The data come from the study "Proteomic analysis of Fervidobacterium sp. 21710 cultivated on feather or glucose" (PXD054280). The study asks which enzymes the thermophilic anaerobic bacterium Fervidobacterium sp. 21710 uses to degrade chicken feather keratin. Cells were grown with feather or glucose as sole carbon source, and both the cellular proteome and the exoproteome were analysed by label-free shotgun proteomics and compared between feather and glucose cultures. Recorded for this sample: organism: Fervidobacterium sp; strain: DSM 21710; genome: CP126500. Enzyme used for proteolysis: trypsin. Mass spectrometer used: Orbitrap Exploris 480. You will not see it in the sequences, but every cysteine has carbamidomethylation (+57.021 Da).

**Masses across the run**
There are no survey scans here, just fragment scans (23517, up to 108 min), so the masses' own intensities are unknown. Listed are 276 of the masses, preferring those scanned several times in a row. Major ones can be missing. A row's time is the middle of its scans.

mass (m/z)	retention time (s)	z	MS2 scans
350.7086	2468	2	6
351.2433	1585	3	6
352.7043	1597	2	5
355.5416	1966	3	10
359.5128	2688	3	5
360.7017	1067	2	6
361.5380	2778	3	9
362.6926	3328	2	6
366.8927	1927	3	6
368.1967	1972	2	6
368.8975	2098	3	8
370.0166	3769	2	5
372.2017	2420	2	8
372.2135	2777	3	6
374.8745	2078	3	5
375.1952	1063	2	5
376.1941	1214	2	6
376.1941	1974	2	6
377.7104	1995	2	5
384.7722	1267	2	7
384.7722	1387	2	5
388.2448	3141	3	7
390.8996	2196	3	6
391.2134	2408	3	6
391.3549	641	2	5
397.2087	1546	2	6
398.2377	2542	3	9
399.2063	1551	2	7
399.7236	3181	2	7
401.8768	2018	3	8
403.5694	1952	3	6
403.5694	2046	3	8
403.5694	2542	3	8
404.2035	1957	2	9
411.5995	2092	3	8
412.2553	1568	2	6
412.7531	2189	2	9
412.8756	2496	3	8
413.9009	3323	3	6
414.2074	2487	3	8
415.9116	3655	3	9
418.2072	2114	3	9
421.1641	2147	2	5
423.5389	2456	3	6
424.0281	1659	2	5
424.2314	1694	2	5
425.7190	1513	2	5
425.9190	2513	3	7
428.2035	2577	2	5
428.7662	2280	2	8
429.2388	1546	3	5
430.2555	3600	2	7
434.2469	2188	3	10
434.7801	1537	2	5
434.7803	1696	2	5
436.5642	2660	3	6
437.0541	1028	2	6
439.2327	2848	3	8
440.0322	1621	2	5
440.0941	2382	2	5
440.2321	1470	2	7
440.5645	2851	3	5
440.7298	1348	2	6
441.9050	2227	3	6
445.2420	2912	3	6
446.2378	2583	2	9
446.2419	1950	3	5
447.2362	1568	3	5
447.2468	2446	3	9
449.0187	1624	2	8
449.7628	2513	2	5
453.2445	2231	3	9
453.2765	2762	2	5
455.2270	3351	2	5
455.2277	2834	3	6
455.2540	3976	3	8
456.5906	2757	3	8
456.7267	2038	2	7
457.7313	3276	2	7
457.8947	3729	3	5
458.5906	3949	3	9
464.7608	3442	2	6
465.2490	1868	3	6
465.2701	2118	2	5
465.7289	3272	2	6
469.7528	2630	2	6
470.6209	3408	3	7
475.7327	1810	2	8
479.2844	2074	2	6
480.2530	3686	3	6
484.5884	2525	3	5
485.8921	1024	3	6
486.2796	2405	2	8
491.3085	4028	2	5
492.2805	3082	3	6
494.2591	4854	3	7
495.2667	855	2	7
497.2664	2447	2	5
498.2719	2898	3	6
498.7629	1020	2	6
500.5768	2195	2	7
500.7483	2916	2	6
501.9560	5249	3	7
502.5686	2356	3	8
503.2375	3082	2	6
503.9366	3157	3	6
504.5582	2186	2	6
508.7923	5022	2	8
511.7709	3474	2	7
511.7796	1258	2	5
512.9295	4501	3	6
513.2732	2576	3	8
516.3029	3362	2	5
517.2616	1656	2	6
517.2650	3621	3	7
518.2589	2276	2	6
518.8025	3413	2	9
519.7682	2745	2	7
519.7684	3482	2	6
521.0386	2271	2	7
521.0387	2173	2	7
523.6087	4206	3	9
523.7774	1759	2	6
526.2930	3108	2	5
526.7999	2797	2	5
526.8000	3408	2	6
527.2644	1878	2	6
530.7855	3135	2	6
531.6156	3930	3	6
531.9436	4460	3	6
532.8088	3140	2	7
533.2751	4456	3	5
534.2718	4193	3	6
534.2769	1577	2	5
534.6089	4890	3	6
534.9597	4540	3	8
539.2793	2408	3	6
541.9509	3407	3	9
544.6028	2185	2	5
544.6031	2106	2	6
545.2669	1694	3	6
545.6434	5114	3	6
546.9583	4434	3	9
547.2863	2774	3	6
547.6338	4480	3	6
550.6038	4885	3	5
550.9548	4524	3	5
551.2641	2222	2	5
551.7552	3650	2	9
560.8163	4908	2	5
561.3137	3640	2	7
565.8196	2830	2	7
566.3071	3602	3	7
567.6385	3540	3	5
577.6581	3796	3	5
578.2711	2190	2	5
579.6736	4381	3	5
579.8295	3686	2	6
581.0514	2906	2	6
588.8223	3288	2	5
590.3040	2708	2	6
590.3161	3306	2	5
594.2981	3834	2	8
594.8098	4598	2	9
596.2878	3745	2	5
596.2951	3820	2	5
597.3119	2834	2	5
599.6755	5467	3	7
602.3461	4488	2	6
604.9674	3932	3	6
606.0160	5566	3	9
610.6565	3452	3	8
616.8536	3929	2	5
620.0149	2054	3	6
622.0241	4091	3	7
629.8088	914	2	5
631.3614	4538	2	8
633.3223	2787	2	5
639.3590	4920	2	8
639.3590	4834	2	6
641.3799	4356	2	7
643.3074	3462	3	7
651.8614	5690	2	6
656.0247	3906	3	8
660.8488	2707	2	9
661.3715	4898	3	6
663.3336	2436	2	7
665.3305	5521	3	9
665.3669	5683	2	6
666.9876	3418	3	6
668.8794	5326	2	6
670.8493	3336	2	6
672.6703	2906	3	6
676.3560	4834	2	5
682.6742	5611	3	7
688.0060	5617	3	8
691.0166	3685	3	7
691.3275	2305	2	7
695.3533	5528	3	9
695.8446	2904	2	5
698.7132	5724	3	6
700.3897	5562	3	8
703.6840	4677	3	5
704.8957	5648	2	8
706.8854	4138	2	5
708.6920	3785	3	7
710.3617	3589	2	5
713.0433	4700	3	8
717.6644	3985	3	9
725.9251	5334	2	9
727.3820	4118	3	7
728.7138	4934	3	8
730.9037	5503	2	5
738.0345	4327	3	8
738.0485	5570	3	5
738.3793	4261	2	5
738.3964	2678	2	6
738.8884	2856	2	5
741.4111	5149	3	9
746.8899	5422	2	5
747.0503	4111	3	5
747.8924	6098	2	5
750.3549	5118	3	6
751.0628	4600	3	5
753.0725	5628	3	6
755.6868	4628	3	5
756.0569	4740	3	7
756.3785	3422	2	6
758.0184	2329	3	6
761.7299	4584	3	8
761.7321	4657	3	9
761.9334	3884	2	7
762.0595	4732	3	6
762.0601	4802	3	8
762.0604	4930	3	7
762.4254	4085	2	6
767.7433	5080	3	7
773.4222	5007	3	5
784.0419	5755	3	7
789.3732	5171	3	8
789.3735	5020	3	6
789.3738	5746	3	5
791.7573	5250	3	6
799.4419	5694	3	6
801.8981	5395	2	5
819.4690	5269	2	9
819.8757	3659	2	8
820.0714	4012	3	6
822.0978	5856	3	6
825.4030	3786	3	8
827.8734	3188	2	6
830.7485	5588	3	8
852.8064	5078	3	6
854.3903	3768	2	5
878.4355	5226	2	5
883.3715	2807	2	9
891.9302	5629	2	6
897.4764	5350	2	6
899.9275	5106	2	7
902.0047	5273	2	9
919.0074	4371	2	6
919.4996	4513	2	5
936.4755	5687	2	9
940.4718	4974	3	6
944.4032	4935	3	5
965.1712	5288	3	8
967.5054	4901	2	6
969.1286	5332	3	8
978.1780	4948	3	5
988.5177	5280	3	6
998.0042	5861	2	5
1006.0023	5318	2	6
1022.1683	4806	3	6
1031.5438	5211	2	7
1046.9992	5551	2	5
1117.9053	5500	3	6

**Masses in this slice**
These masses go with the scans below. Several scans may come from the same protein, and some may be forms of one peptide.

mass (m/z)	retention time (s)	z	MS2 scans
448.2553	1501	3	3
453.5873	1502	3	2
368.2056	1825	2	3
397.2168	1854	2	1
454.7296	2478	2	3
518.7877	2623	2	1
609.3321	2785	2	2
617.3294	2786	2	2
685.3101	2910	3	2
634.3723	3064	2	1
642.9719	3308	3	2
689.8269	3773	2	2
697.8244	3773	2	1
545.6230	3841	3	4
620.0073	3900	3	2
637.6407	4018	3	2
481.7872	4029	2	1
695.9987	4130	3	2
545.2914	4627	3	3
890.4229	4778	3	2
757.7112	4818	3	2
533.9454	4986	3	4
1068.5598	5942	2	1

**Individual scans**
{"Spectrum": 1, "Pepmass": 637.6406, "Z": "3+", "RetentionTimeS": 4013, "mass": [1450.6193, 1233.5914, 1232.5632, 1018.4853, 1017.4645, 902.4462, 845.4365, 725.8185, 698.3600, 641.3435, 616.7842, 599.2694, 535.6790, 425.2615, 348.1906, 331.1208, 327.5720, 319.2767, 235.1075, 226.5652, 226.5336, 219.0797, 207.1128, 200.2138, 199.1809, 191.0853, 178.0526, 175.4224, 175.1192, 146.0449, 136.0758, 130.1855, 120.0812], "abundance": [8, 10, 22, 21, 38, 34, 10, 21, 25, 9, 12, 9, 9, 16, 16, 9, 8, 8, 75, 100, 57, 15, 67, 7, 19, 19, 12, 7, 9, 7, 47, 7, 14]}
Possible identities:
* AYILSMSQDGFGTDHIR, probability 99%
Source protein: Glycoside hydrolase family 13 (ENT72_07090, A0A7C4RYV9, Fervidobacterium pennivorans)
Annotation: F immonium 120.0812, Y immonium 136.0758, y1 175.1192, internal-SM-28 191.0853, a2 207.1128, internal-SM 219.0797, b2 235.1075, b3 348.1906, y3 425.2615, y11(2+) 616.7842, y5 641.3435, y6 698.3600, y13(2+) 725.8185, y7 845.4365, y8 902.4462, y9 1017.4645, y11 1232.5632, y13 1450.6193

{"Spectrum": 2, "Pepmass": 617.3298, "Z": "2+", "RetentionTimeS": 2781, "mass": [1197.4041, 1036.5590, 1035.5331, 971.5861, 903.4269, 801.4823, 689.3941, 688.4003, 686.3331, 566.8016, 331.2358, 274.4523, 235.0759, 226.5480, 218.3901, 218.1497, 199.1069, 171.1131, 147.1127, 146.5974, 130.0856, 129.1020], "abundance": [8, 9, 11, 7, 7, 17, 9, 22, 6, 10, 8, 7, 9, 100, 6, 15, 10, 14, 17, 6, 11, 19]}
Possible identities:
* TPSM[Oxidation]ISGNVIAK, probability 99%
Source protein: Glycoside hydrolase family 13 (ENT72_07090, A0A7C4RYV9, Fervidobacterium pennivorans)
Annotation: y1-18 129.1020, y1-17 130.0856, y1 147.1127, a2 171.1131, b2 199.1069, y2 218.1497, internal-SM[Oxidation] 235.0759, y3 331.2358, y11(2+) 566.8016, y7 688.4003, y8 801.4823, b9 903.4269, y10 1035.5331

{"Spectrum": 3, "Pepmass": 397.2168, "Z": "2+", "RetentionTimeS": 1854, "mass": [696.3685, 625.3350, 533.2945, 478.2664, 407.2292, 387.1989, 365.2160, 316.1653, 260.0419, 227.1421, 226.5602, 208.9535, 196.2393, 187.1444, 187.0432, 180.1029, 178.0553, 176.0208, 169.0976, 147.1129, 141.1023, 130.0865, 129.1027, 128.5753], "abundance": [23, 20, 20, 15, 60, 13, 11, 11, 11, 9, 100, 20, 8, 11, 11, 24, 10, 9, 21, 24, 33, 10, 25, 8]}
Possible identities:
* PAFAPYK, probability 99%
Source protein: Glycoside hydrolase family 13 (ENT72_07090, A0A7C4RYV9, Fervidobacterium pennivorans)
Annotation: y1-18 129.1027, y1-17 130.0865, a2 141.1023, y1 147.1129, b2 169.0976, b3 316.1653, b4 387.1989, y3 407.2292, y4 478.2664, y5 625.3350, y6 696.3685

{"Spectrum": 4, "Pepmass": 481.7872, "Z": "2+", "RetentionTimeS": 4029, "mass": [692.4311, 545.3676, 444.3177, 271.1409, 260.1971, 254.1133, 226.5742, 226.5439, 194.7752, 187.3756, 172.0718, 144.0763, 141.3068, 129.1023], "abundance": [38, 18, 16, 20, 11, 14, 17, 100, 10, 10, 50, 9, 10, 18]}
Possible identities:
* NGVFTLALK, probability 99%
Source protein: Glycoside hydrolase family 13 (ENT72_07090, A0A7C4RYV9, Fervidobacterium pennivorans)
Annotation: y1-18 129.1023, a2 144.0763, b2 172.0718, b3-17 254.1133, y2 260.1971, b3 271.1409, y4 444.3177, y5 545.3676, y6 692.4311

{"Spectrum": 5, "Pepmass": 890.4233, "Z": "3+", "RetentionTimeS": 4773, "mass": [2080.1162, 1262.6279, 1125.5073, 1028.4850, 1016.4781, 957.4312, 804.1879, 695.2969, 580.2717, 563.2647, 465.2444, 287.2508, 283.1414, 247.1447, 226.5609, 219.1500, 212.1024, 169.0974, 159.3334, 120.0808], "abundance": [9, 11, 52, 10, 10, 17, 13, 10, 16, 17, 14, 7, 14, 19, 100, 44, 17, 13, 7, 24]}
Possible identities:
* FVVDGKDWVTDPNAPAYVDDGFGGK, probability 90%
Source protein: a variant or close relative of Glycoside hydrolase family 13 (ENT72_07090, A0A7C4RYV9, Fervidobacterium pennivorans)
Annotation: F immonium 120.0808, internal-AP 169.0974, internal-PN 212.1024, a2 219.1500, b2 247.1447, internal-PNA 283.1414, y5 465.2444, y11(2+) 563.2647, y6 580.2717, y7 695.2969, y9 957.4312, y10 1028.4850, y11 1125.5073

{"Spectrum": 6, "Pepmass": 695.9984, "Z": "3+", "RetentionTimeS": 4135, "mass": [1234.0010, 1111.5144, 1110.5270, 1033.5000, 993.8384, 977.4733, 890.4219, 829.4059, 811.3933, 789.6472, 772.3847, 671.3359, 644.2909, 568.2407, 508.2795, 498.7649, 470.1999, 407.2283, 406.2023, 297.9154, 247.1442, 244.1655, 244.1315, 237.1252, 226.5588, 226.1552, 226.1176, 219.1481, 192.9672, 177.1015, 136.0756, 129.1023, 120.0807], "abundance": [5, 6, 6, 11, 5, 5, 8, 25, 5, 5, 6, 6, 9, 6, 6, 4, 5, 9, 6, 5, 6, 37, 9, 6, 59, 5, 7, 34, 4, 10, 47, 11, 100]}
Possible identities:
* FIDKVGDDYGFGTYTYPK, probability 99%
Source protein: a variant or close relative of Glycoside hydrolase family 13 (ENT72_07090, A0A7C4RYV9, Fervidobacterium pennivorans)
Annotation: F immonium 120.0807, y1-18 129.1023, Y immonium 136.0756, y2-18 226.1552, b4-17(2+) 244.1315, y2 244.1655, y7-18(2+) 406.2023, y3 407.2283, y4 508.2795, y5 671.3359, y6 772.3847, y7-18 811.3933, y7 829.4059, b8 890.4219, y9 1033.5000

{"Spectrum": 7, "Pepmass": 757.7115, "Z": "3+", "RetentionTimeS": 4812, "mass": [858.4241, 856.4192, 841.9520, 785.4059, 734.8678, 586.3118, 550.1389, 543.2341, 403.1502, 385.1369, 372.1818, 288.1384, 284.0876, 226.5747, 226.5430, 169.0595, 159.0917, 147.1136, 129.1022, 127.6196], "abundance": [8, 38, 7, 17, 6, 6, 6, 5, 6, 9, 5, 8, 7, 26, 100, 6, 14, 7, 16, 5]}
Possible identities:
* EGDTWITELELKPGTYQYK, probability 90%
Source protein: Glycoside hydrolase family 13 (ENT72_07090, A0A7C4RYV9, Fervidobacterium pennivorans)
Annotation: y1-18 129.1022, y1 147.1136, W immonium 159.0917, b2-18 169.0595, b3-18 284.0876, b4-18 385.1369, b4 403.1502, b14(2+) 785.4059, y14(2+) 841.9520, y7 856.4192

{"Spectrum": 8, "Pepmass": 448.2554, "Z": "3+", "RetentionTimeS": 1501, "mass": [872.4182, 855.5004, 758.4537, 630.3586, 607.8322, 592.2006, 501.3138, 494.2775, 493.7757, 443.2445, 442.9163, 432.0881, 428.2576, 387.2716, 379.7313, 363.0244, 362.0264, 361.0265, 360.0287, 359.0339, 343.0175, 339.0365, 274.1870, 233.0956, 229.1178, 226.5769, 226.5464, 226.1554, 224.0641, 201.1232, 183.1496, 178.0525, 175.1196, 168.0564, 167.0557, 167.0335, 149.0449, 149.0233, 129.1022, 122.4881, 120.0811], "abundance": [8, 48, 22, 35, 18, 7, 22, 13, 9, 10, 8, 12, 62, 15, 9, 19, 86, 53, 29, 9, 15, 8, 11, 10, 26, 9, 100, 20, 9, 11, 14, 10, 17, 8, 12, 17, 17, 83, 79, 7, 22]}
Possible identities:
* KVEMPKENIVR, probability 99%
Source protein: Glycoside hydrolase family 13 (ENT72_07090, A0A7C4RYV9, Fervidobacterium pennivorans)
Annotation: y1 175.1196, y2 274.1870, y6(2+) 379.7313, y3 387.2716, y7(2+) 428.2576, y8(2+) 493.7757, y4 501.3138, y10(2+) 607.8322, y5 630.3586, y6 758.4537, y7 855.5004

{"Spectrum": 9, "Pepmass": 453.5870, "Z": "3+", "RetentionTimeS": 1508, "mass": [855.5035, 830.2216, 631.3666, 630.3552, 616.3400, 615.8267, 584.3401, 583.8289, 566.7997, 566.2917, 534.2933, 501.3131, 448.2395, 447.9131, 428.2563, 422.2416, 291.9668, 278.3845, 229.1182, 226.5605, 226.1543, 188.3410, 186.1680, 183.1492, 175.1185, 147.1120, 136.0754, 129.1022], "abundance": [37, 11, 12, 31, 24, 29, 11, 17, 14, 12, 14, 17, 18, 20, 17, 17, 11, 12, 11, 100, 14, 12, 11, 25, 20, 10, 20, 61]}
Compared with scan 8, the neutral mass is about 15.99 Da heavier. Recurring here: that scan's y1, y4, y5, y7 and y7(2+). Shifted by that mass, divided by the ion's charge: scan 8's y10(2+) to 615.8267.
Possible identities:
* KVEM[Oxidation]PKENIVR, probability 99%
Source protein: Glycoside hydrolase family 13 (ENT72_07090, A0A7C4RYV9, Fervidobacterium pennivorans)
Annotation: y1 175.1185, y7(2+) 428.2563, parent-17(3+) 447.9131, y4 501.3131, y9-64(2+) 534.2933, y9(2+) 566.2917, y10-64(2+) 583.8289, y10(2+) 615.8267, y5 630.3552, y7 855.5035

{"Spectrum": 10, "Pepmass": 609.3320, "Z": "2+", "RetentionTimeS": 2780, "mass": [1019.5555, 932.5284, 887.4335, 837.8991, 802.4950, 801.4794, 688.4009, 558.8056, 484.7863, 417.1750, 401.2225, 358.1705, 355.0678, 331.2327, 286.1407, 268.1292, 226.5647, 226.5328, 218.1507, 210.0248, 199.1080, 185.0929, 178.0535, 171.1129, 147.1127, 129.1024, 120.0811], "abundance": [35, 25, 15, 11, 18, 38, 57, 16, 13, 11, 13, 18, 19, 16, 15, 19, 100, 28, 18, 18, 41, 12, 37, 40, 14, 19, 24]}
Compared with scan 2, this peptide measures about 16.00 Da lighter. Shared peaks include that scan's b2, y1, y2, y3, y7 and y8. Moved by the same mass, divided by the ion's charge: scan 2's b9 to 887.4335, y10 to 1019.5555, y11(2+) to 558.8056.
Possible identities:
* TPSMISGNVIAK, probability 99%
Source protein: Glycoside hydrolase family 13 (ENT72_07090, A0A7C4RYV9, Fervidobacterium pennivorans)
Annotation: y1-18 129.1024, y1 147.1127, a2 171.1129, internal-PS 185.0929, b2 199.1080, y2 218.1507, b3-18 268.1292, b3 286.1407, y3 331.2327, internal-SGNV 358.1705, b4 417.1750, y11(2+) 558.8056, y7 688.4009, y8 801.4794, b9 887.4335, y9 932.5284, y10 1019.5555

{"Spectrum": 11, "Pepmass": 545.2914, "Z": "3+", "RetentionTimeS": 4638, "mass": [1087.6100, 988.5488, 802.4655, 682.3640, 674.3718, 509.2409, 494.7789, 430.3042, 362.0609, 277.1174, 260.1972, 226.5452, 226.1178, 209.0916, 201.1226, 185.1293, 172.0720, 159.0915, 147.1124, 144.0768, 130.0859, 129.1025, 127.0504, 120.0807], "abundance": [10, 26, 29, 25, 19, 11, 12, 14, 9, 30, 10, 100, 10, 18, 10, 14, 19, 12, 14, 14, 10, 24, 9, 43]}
Possible identities:
* NGVFEVWKEDGLLK, probability 99%
Source protein: a variant or close relative of Glycoside hydrolase family 13 (ENT72_07090, A0A7C4RYV9, Fervidobacterium pennivorans)
Annotation: F immonium 120.0807, y1-18 129.1025, y1-17 130.0859, a2 144.0768, y1 147.1124, W immonium 159.0915, b2 172.0720, y2 260.1972, internal-FE 277.1174, y4 430.3042, y8(2+) 494.7789, y6 674.3718, y11(2+) 682.3640, y7 802.4655, y8 988.5488, y9 1087.6100

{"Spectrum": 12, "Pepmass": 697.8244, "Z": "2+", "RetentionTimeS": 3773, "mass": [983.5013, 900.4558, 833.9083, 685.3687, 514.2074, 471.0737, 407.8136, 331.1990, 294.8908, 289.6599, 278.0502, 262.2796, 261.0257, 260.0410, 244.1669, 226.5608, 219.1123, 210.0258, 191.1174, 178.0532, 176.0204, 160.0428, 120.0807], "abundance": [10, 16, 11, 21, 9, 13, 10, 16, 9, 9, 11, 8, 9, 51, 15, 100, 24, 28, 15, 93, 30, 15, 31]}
Possible identities:
* FAEM[Oxidation]TNPWASPK, probability 90%
Source protein: Glycoside hydrolase family 13 (ENT72_07090, A0A7C4RYV9, Fervidobacterium pennivorans)
Annotation: F immonium 120.0807, a2 191.1174, b2 219.1123, y2 244.1669, y3 331.1990, y6 685.3687, y8 900.4558, y9-64 983.5013

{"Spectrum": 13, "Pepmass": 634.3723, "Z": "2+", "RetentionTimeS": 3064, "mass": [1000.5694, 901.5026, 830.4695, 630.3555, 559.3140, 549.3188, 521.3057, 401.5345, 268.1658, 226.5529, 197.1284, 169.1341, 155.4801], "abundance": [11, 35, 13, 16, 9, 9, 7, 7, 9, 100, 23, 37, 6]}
Possible identities:
* GIPVATVAINNAK, probability 99%
Source protein: N5-carboxyaminoimidazole ribonucleotide mutase (purE, A0A172T5B1, Fervidobacterium pennivorans)
Annotation: b3 268.1658, b6-18 521.3057, y11(2+) 549.3188, y5 559.3140, y6 630.3555, y8 830.4695, y9 901.5026, y10 1000.5694

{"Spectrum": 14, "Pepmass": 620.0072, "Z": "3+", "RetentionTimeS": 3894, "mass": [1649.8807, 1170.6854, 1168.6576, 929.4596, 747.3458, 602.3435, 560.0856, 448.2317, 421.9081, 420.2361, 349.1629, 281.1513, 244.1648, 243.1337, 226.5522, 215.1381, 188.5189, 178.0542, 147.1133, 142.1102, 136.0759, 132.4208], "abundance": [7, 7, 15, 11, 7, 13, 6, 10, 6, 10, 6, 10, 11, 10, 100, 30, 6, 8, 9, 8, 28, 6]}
Possible identities: no peptide assigned

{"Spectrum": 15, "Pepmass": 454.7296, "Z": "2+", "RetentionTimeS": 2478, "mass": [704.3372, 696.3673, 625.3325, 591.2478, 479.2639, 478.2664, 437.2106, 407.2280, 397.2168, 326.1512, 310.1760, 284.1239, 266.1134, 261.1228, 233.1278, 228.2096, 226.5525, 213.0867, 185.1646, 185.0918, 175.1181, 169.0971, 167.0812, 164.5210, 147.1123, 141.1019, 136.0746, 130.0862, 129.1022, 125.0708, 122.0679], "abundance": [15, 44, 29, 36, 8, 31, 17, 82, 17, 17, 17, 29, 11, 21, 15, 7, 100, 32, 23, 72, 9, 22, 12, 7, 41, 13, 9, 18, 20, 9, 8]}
Compared with scan 3, this peptide measures about 115.03 Da heavier. Shared peaks include scan 3's y1, y3, y4, y5 and y6. Shifted by that mass: that scan's b2 to 284.1239 (b3 here).
Possible identities:
* DPAFAPYK, probability 99%
Source protein: Glycoside hydrolase family 13 (ENT72_07090, A0A7C4RYV9, Fervidobacterium pennivorans)
Annotation: y1-18 129.1022, y1-17 130.0862, Y immonium 136.0746, internal-PA-28 141.1019, y1 147.1123, internal-PA 169.0971, a2 185.0918, b2 213.0867, internal-PY-28 233.1278, internal-PY 261.1228, b3-18 266.1134, b3 284.1239, y2 310.1760, y7(2+) 397.2168, y3 407.2280, y4 478.2664, y5 625.3325, y6 696.3673

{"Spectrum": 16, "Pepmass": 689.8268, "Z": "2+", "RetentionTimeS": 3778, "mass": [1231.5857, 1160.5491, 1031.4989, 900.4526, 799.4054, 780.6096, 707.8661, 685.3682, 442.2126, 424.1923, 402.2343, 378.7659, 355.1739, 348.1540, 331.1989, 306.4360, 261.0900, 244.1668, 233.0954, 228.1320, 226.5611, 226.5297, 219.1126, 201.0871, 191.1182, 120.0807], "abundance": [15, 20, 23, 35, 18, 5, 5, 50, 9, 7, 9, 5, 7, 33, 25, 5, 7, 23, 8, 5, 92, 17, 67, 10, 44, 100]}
Relative to scan 12, this peptide measures about 16.00 Da lighter. The peaks in common include scan 12's b2, y2, y3, y6 and y8.
Possible identities:
* FAEMTNPWASPK, probability 99%
Source protein: Glycoside hydrolase family 13 (ENT72_07090, A0A7C4RYV9, Fervidobacterium pennivorans)
Annotation: F immonium 120.0807, a2 191.1182, internal-AE 201.0871, b2 219.1126, internal-MT 233.0954, y2 244.1668, internal-EM 261.0900, y3 331.1989, b3 348.1540, internal-PWA 355.1739, y4 402.2343, y8-17(2+) 442.2126, y6 685.3682, y7 799.4054, y8 900.4526, y9 1031.4989, y10 1160.5491, y11 1231.5857

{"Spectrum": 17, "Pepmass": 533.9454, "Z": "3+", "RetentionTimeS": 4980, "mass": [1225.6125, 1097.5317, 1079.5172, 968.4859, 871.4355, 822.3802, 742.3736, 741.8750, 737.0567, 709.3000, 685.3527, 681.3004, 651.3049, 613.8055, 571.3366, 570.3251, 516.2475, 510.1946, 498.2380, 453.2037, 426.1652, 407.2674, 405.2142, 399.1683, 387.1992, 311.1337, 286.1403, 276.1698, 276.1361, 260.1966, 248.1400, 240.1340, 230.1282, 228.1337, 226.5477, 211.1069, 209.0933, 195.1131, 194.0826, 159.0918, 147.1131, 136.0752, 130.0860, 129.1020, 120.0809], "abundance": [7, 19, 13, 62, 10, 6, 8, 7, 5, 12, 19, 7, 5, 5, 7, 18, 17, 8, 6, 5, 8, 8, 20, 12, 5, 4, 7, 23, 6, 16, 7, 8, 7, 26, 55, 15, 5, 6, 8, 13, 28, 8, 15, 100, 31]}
Possible identities:
* VQFKEPWDYFIK, probability 99%
Source protein: Glycoside hydrolase family 13 (ENT72_07090, A0A7C4RYV9, Fervidobacterium pennivorans)
Annotation: F immonium 120.0809, y1-18 129.1020, y1-17 130.0860, Y immonium 136.0752, y1 147.1131, W immonium 159.0918, b2-17 211.1069, b2 228.1337, internal-QF-28 248.1400, y2 260.1966, internal-QF 276.1361, internal-FK 276.1698, internal-FKE-18 387.1992, internal-PWD 399.1683, internal-FKE 405.2142, y3 407.2674, internal-DYF 426.1652, y4 570.3251, y5 685.3527, internal-PWDYF 709.3000, y11-18(2+) 741.8750, y11-17(2+) 742.3736, internal-PWDYFI 822.3802, y6 871.4355, y7 968.4859, y8-18 1079.5172, y8 1097.5317, y9 1225.6125

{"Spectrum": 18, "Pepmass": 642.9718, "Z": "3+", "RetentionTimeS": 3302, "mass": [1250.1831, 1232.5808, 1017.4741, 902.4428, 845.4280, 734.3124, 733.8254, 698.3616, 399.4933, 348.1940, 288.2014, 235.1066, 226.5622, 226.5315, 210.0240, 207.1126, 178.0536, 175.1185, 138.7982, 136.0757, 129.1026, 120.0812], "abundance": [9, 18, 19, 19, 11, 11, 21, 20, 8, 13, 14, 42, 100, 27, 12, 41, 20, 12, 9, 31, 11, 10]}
Relative to scan 1, the neutral mass is about 15.99 Da heavier. Shared peaks include that scan's b2, b3, y1, y6, y7, y8, y9 and y11. Moved by the same mass, divided by the ion's charge: that scan's y13(2+) to 733.8254.
Possible identities:
* AYILSM[Oxidation]SQDGFGTDHIR, probability 99%
Source protein: Glycoside hydrolase family 13 (ENT72_07090, A0A7C4RYV9, Fervidobacterium pennivorans)
Annotation: F immonium 120.0812, Y immonium 136.0757, y1 175.1185, a2 207.1126, b2 235.1066, y2 288.2014, b3 348.1940, y6 698.3616, y13(2+) 733.8254, y7 845.4280, y8 902.4428, y9 1017.4741, y11 1232.5808

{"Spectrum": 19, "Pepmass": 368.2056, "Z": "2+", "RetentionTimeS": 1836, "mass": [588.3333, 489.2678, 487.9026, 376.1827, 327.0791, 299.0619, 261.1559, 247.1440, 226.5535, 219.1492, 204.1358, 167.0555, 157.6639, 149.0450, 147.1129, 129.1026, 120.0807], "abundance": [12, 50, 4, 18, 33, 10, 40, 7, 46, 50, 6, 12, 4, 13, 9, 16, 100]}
Possible identities:
* FVIDGGK, probability 99%
Source protein: Glycoside hydrolase family 13 (ENT72_07090, A0A7C4RYV9, Fervidobacterium pennivorans)
Annotation: F immonium 120.0807, y1-18 129.1026, y1 147.1129, y2 204.1358, a2 219.1492, b2 247.1440, y3 261.1559, y4 376.1827, y5 489.2678, y6 588.3333

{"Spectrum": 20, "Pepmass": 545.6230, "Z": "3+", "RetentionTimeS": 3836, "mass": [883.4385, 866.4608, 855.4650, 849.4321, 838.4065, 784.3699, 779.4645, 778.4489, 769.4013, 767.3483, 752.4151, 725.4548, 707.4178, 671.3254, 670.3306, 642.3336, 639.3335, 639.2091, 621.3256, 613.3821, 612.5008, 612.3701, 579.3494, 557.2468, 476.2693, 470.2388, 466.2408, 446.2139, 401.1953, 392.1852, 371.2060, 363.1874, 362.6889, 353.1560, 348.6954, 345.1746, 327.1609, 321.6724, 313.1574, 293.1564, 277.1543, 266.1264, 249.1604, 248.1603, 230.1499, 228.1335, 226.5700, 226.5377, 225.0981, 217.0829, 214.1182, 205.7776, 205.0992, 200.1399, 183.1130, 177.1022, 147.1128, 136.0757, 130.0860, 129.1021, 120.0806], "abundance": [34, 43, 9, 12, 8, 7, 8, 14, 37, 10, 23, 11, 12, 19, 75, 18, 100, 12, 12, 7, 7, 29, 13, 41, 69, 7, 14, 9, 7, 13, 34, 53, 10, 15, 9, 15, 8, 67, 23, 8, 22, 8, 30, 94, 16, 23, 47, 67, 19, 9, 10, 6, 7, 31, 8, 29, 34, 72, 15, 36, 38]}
Possible identities:
* GFSHQLVNIYLDTK, probability 99%
Source protein: Glycoside hydrolase family 13 (ENT72_07090, A0A7C4RYV9, Fervidobacterium pennivorans)
Annotation: F immonium 120.0806, y1-18 129.1021, y1-17 130.0860, Y immonium 136.0757, y1 147.1128, a2 177.1022, internal-NI-28 200.1399, b2 205.0992, internal-VN 214.1182, internal-DT 217.0829, internal-SH 225.0981, internal-NI 228.1335, y2-18 230.1499, y2 248.1603, internal-IY-28 249.1604, internal-HQ 266.1264, internal-IY 277.1543, y3-18 345.1746, internal-SHQ 353.1560, y3 363.1874, internal-SHQL 466.2408, y4 476.2693, b5 557.2468, y5-18 621.3256, y5 639.3335, a6 642.3336, b6 670.3306, y6 752.4151, b7 769.4013, y7-17 849.4321, y7 866.4608, b8 883.4385

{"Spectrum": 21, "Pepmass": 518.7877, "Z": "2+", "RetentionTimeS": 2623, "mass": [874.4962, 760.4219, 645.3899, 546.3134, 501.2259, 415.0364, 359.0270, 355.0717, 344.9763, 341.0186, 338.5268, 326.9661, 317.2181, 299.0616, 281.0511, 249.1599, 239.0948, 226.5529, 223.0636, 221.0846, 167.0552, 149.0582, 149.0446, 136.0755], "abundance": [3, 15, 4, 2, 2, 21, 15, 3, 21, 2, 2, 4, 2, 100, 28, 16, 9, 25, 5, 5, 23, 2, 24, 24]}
Possible identities:
* YLDVQTGIK, probability 75%
Source protein: Glycoside hydrolase family 13 (ENT72_07090, A0A7C4RYV9, Fervidobacterium pennivorans), if the peptide is right
Annotation: Y immonium 136.0755, a2 249.1599, y3 317.2181, y6 645.3899, y7 760.4219

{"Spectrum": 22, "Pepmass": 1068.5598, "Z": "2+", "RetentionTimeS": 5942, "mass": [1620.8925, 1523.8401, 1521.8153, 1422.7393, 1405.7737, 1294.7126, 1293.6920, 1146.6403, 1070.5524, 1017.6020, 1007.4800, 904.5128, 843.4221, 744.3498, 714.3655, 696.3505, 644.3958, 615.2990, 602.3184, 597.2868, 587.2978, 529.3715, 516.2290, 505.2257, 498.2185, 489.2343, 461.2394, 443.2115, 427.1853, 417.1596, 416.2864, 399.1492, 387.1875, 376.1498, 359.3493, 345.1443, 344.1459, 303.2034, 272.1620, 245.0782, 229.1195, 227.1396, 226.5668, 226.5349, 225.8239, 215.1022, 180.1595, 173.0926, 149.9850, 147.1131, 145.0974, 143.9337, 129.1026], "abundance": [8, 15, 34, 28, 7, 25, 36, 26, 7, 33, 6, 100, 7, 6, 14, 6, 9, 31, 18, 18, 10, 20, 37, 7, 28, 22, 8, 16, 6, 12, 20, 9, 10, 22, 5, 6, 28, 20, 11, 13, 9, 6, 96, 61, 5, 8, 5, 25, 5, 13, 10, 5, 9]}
Possible identities:
* TAVDEVVEFEIPYDIIGVK, probability 99%
Source protein: Glycoside hydrolase family 13 (ENT72_07090, A0A7C4RYV9, Fervidobacterium pennivorans)
Annotation: y1-18 129.1026, a2 145.0974, y1 147.1131, b2 173.0926, internal-VD 215.1022, internal-EV 229.1195, internal-DE 245.0782, b3 272.1620, y3 303.2034, internal-VDE 344.1459, internal-PYD 376.1498, b4 387.1875, y4 416.2864, internal-VDEV 443.2115, internal-IPYD 489.2343, b5-18 498.2185, internal-VEFE 505.2257, b5 516.2290, y5 529.3715, b6-18 597.2868, internal-PYDII 602.3184, b6 615.2990, y6 644.3958, b7-18 696.3505, b7 714.3655, b8 843.4221, y8 904.5128, y9 1017.6020, y10 1146.6403, y11 1293.6920, y12 1422.7393, y13 1521.8153, y14 1620.8925

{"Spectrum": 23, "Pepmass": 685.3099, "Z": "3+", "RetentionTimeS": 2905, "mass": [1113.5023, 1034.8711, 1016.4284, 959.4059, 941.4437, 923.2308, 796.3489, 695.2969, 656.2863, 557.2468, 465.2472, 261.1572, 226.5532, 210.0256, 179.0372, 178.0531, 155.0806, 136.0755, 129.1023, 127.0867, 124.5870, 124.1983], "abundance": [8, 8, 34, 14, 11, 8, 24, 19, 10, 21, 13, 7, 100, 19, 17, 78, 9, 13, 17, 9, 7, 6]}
Possible identities:
* VWKEDPDAPGYTDDGFGGK, probability 90%
Source protein: Glycoside hydrolase family 13 (ENT72_07090, A0A7C4RYV9, Fervidobacterium pennivorans)
Annotation: y1-18 129.1023, Y immonium 136.0755, y3 261.1572, y5 465.2472, y11(2+) 557.2468, y7 695.2969, y8 796.3489, b8 941.4437, y9 959.4059, y10 1016.4284, y11 1113.5023

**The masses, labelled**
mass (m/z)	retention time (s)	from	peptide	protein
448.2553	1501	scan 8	KVEMPKENIVR	Glycoside hydrolase family 13 (A0A7C4RYV9)
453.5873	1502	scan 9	KVEM[Oxidation]PKENIVR	Glycoside hydrolase family 13 (A0A7C4RYV9)
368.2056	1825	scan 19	FVIDGGK	Glycoside hydrolase family 13 (A0A7C4RYV9)
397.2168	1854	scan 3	PAFAPYK	Glycoside hydrolase family 13 (A0A7C4RYV9)
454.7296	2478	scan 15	DPAFAPYK	Glycoside hydrolase family 13 (A0A7C4RYV9)
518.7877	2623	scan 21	YLDVQTGIK (uncertain)	Glycoside hydrolase family 13 (A0A7C4RYV9), if the peptide is right
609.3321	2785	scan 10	TPSMISGNVIAK	Glycoside hydrolase family 13 (A0A7C4RYV9)
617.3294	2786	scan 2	TPSM[Oxidation]ISGNVIAK	Glycoside hydrolase family 13 (A0A7C4RYV9)
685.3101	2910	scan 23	VWKEDPDAPGYTDDGFGGK	Glycoside hydrolase family 13 (A0A7C4RYV9)
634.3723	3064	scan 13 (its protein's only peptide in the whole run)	GIPVATVAINNAK	purE (rests on one peptide)
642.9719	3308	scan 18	AYILSM[Oxidation]SQDGFGTDHIR	Glycoside hydrolase family 13 (A0A7C4RYV9)
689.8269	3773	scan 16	FAEMTNPWASPK	Glycoside hydrolase family 13 (A0A7C4RYV9)
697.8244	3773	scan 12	FAEM[Oxidation]TNPWASPK	Glycoside hydrolase family 13 (A0A7C4RYV9)
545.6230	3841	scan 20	GFSHQLVNIYLDTK	Glycoside hydrolase family 13 (A0A7C4RYV9)
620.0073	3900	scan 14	not assigned	-
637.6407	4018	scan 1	AYILSMSQDGFGTDHIR	Glycoside hydrolase family 13 (A0A7C4RYV9)
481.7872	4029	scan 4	NGVFTLALK	Glycoside hydrolase family 13 (A0A7C4RYV9)
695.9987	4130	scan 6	FIDKVGDDYGFGTYTYPK	a variant or close relative of Glycoside hydrolase family 13 (A0A7C4RYV9)
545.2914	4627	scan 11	NGVFEVWKEDGLLK	a variant or close relative of Glycoside hydrolase family 13 (A0A7C4RYV9)
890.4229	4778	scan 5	FVVDGKDWVTDPNAPAYVDDGFGGK	a variant or close relative of Glycoside hydrolase family 13 (A0A7C4RYV9)
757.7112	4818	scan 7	EGDTWITELELKPGTYQYK	Glycoside hydrolase family 13 (A0A7C4RYV9)
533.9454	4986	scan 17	VQFKEPWDYFIK	Glycoside hydrolase family 13 (A0A7C4RYV9)
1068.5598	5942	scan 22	TAVDEVVEFEIPYDIIGVK	Glycoside hydrolase family 13 (A0A7C4RYV9)

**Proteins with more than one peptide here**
- Scans 1, 2, 3, 4, 5, 6, 7, 8, 9, 10, 11, 12, 15, 16, 17, 18, 19, 20, 22 and 23: 16 peptides of Glycoside hydrolase family 13 (ENT72_07090, A0A7C4RYV9, Fervidobacterium pennivorans) or of its close relatives. Scan 21 may belong here too.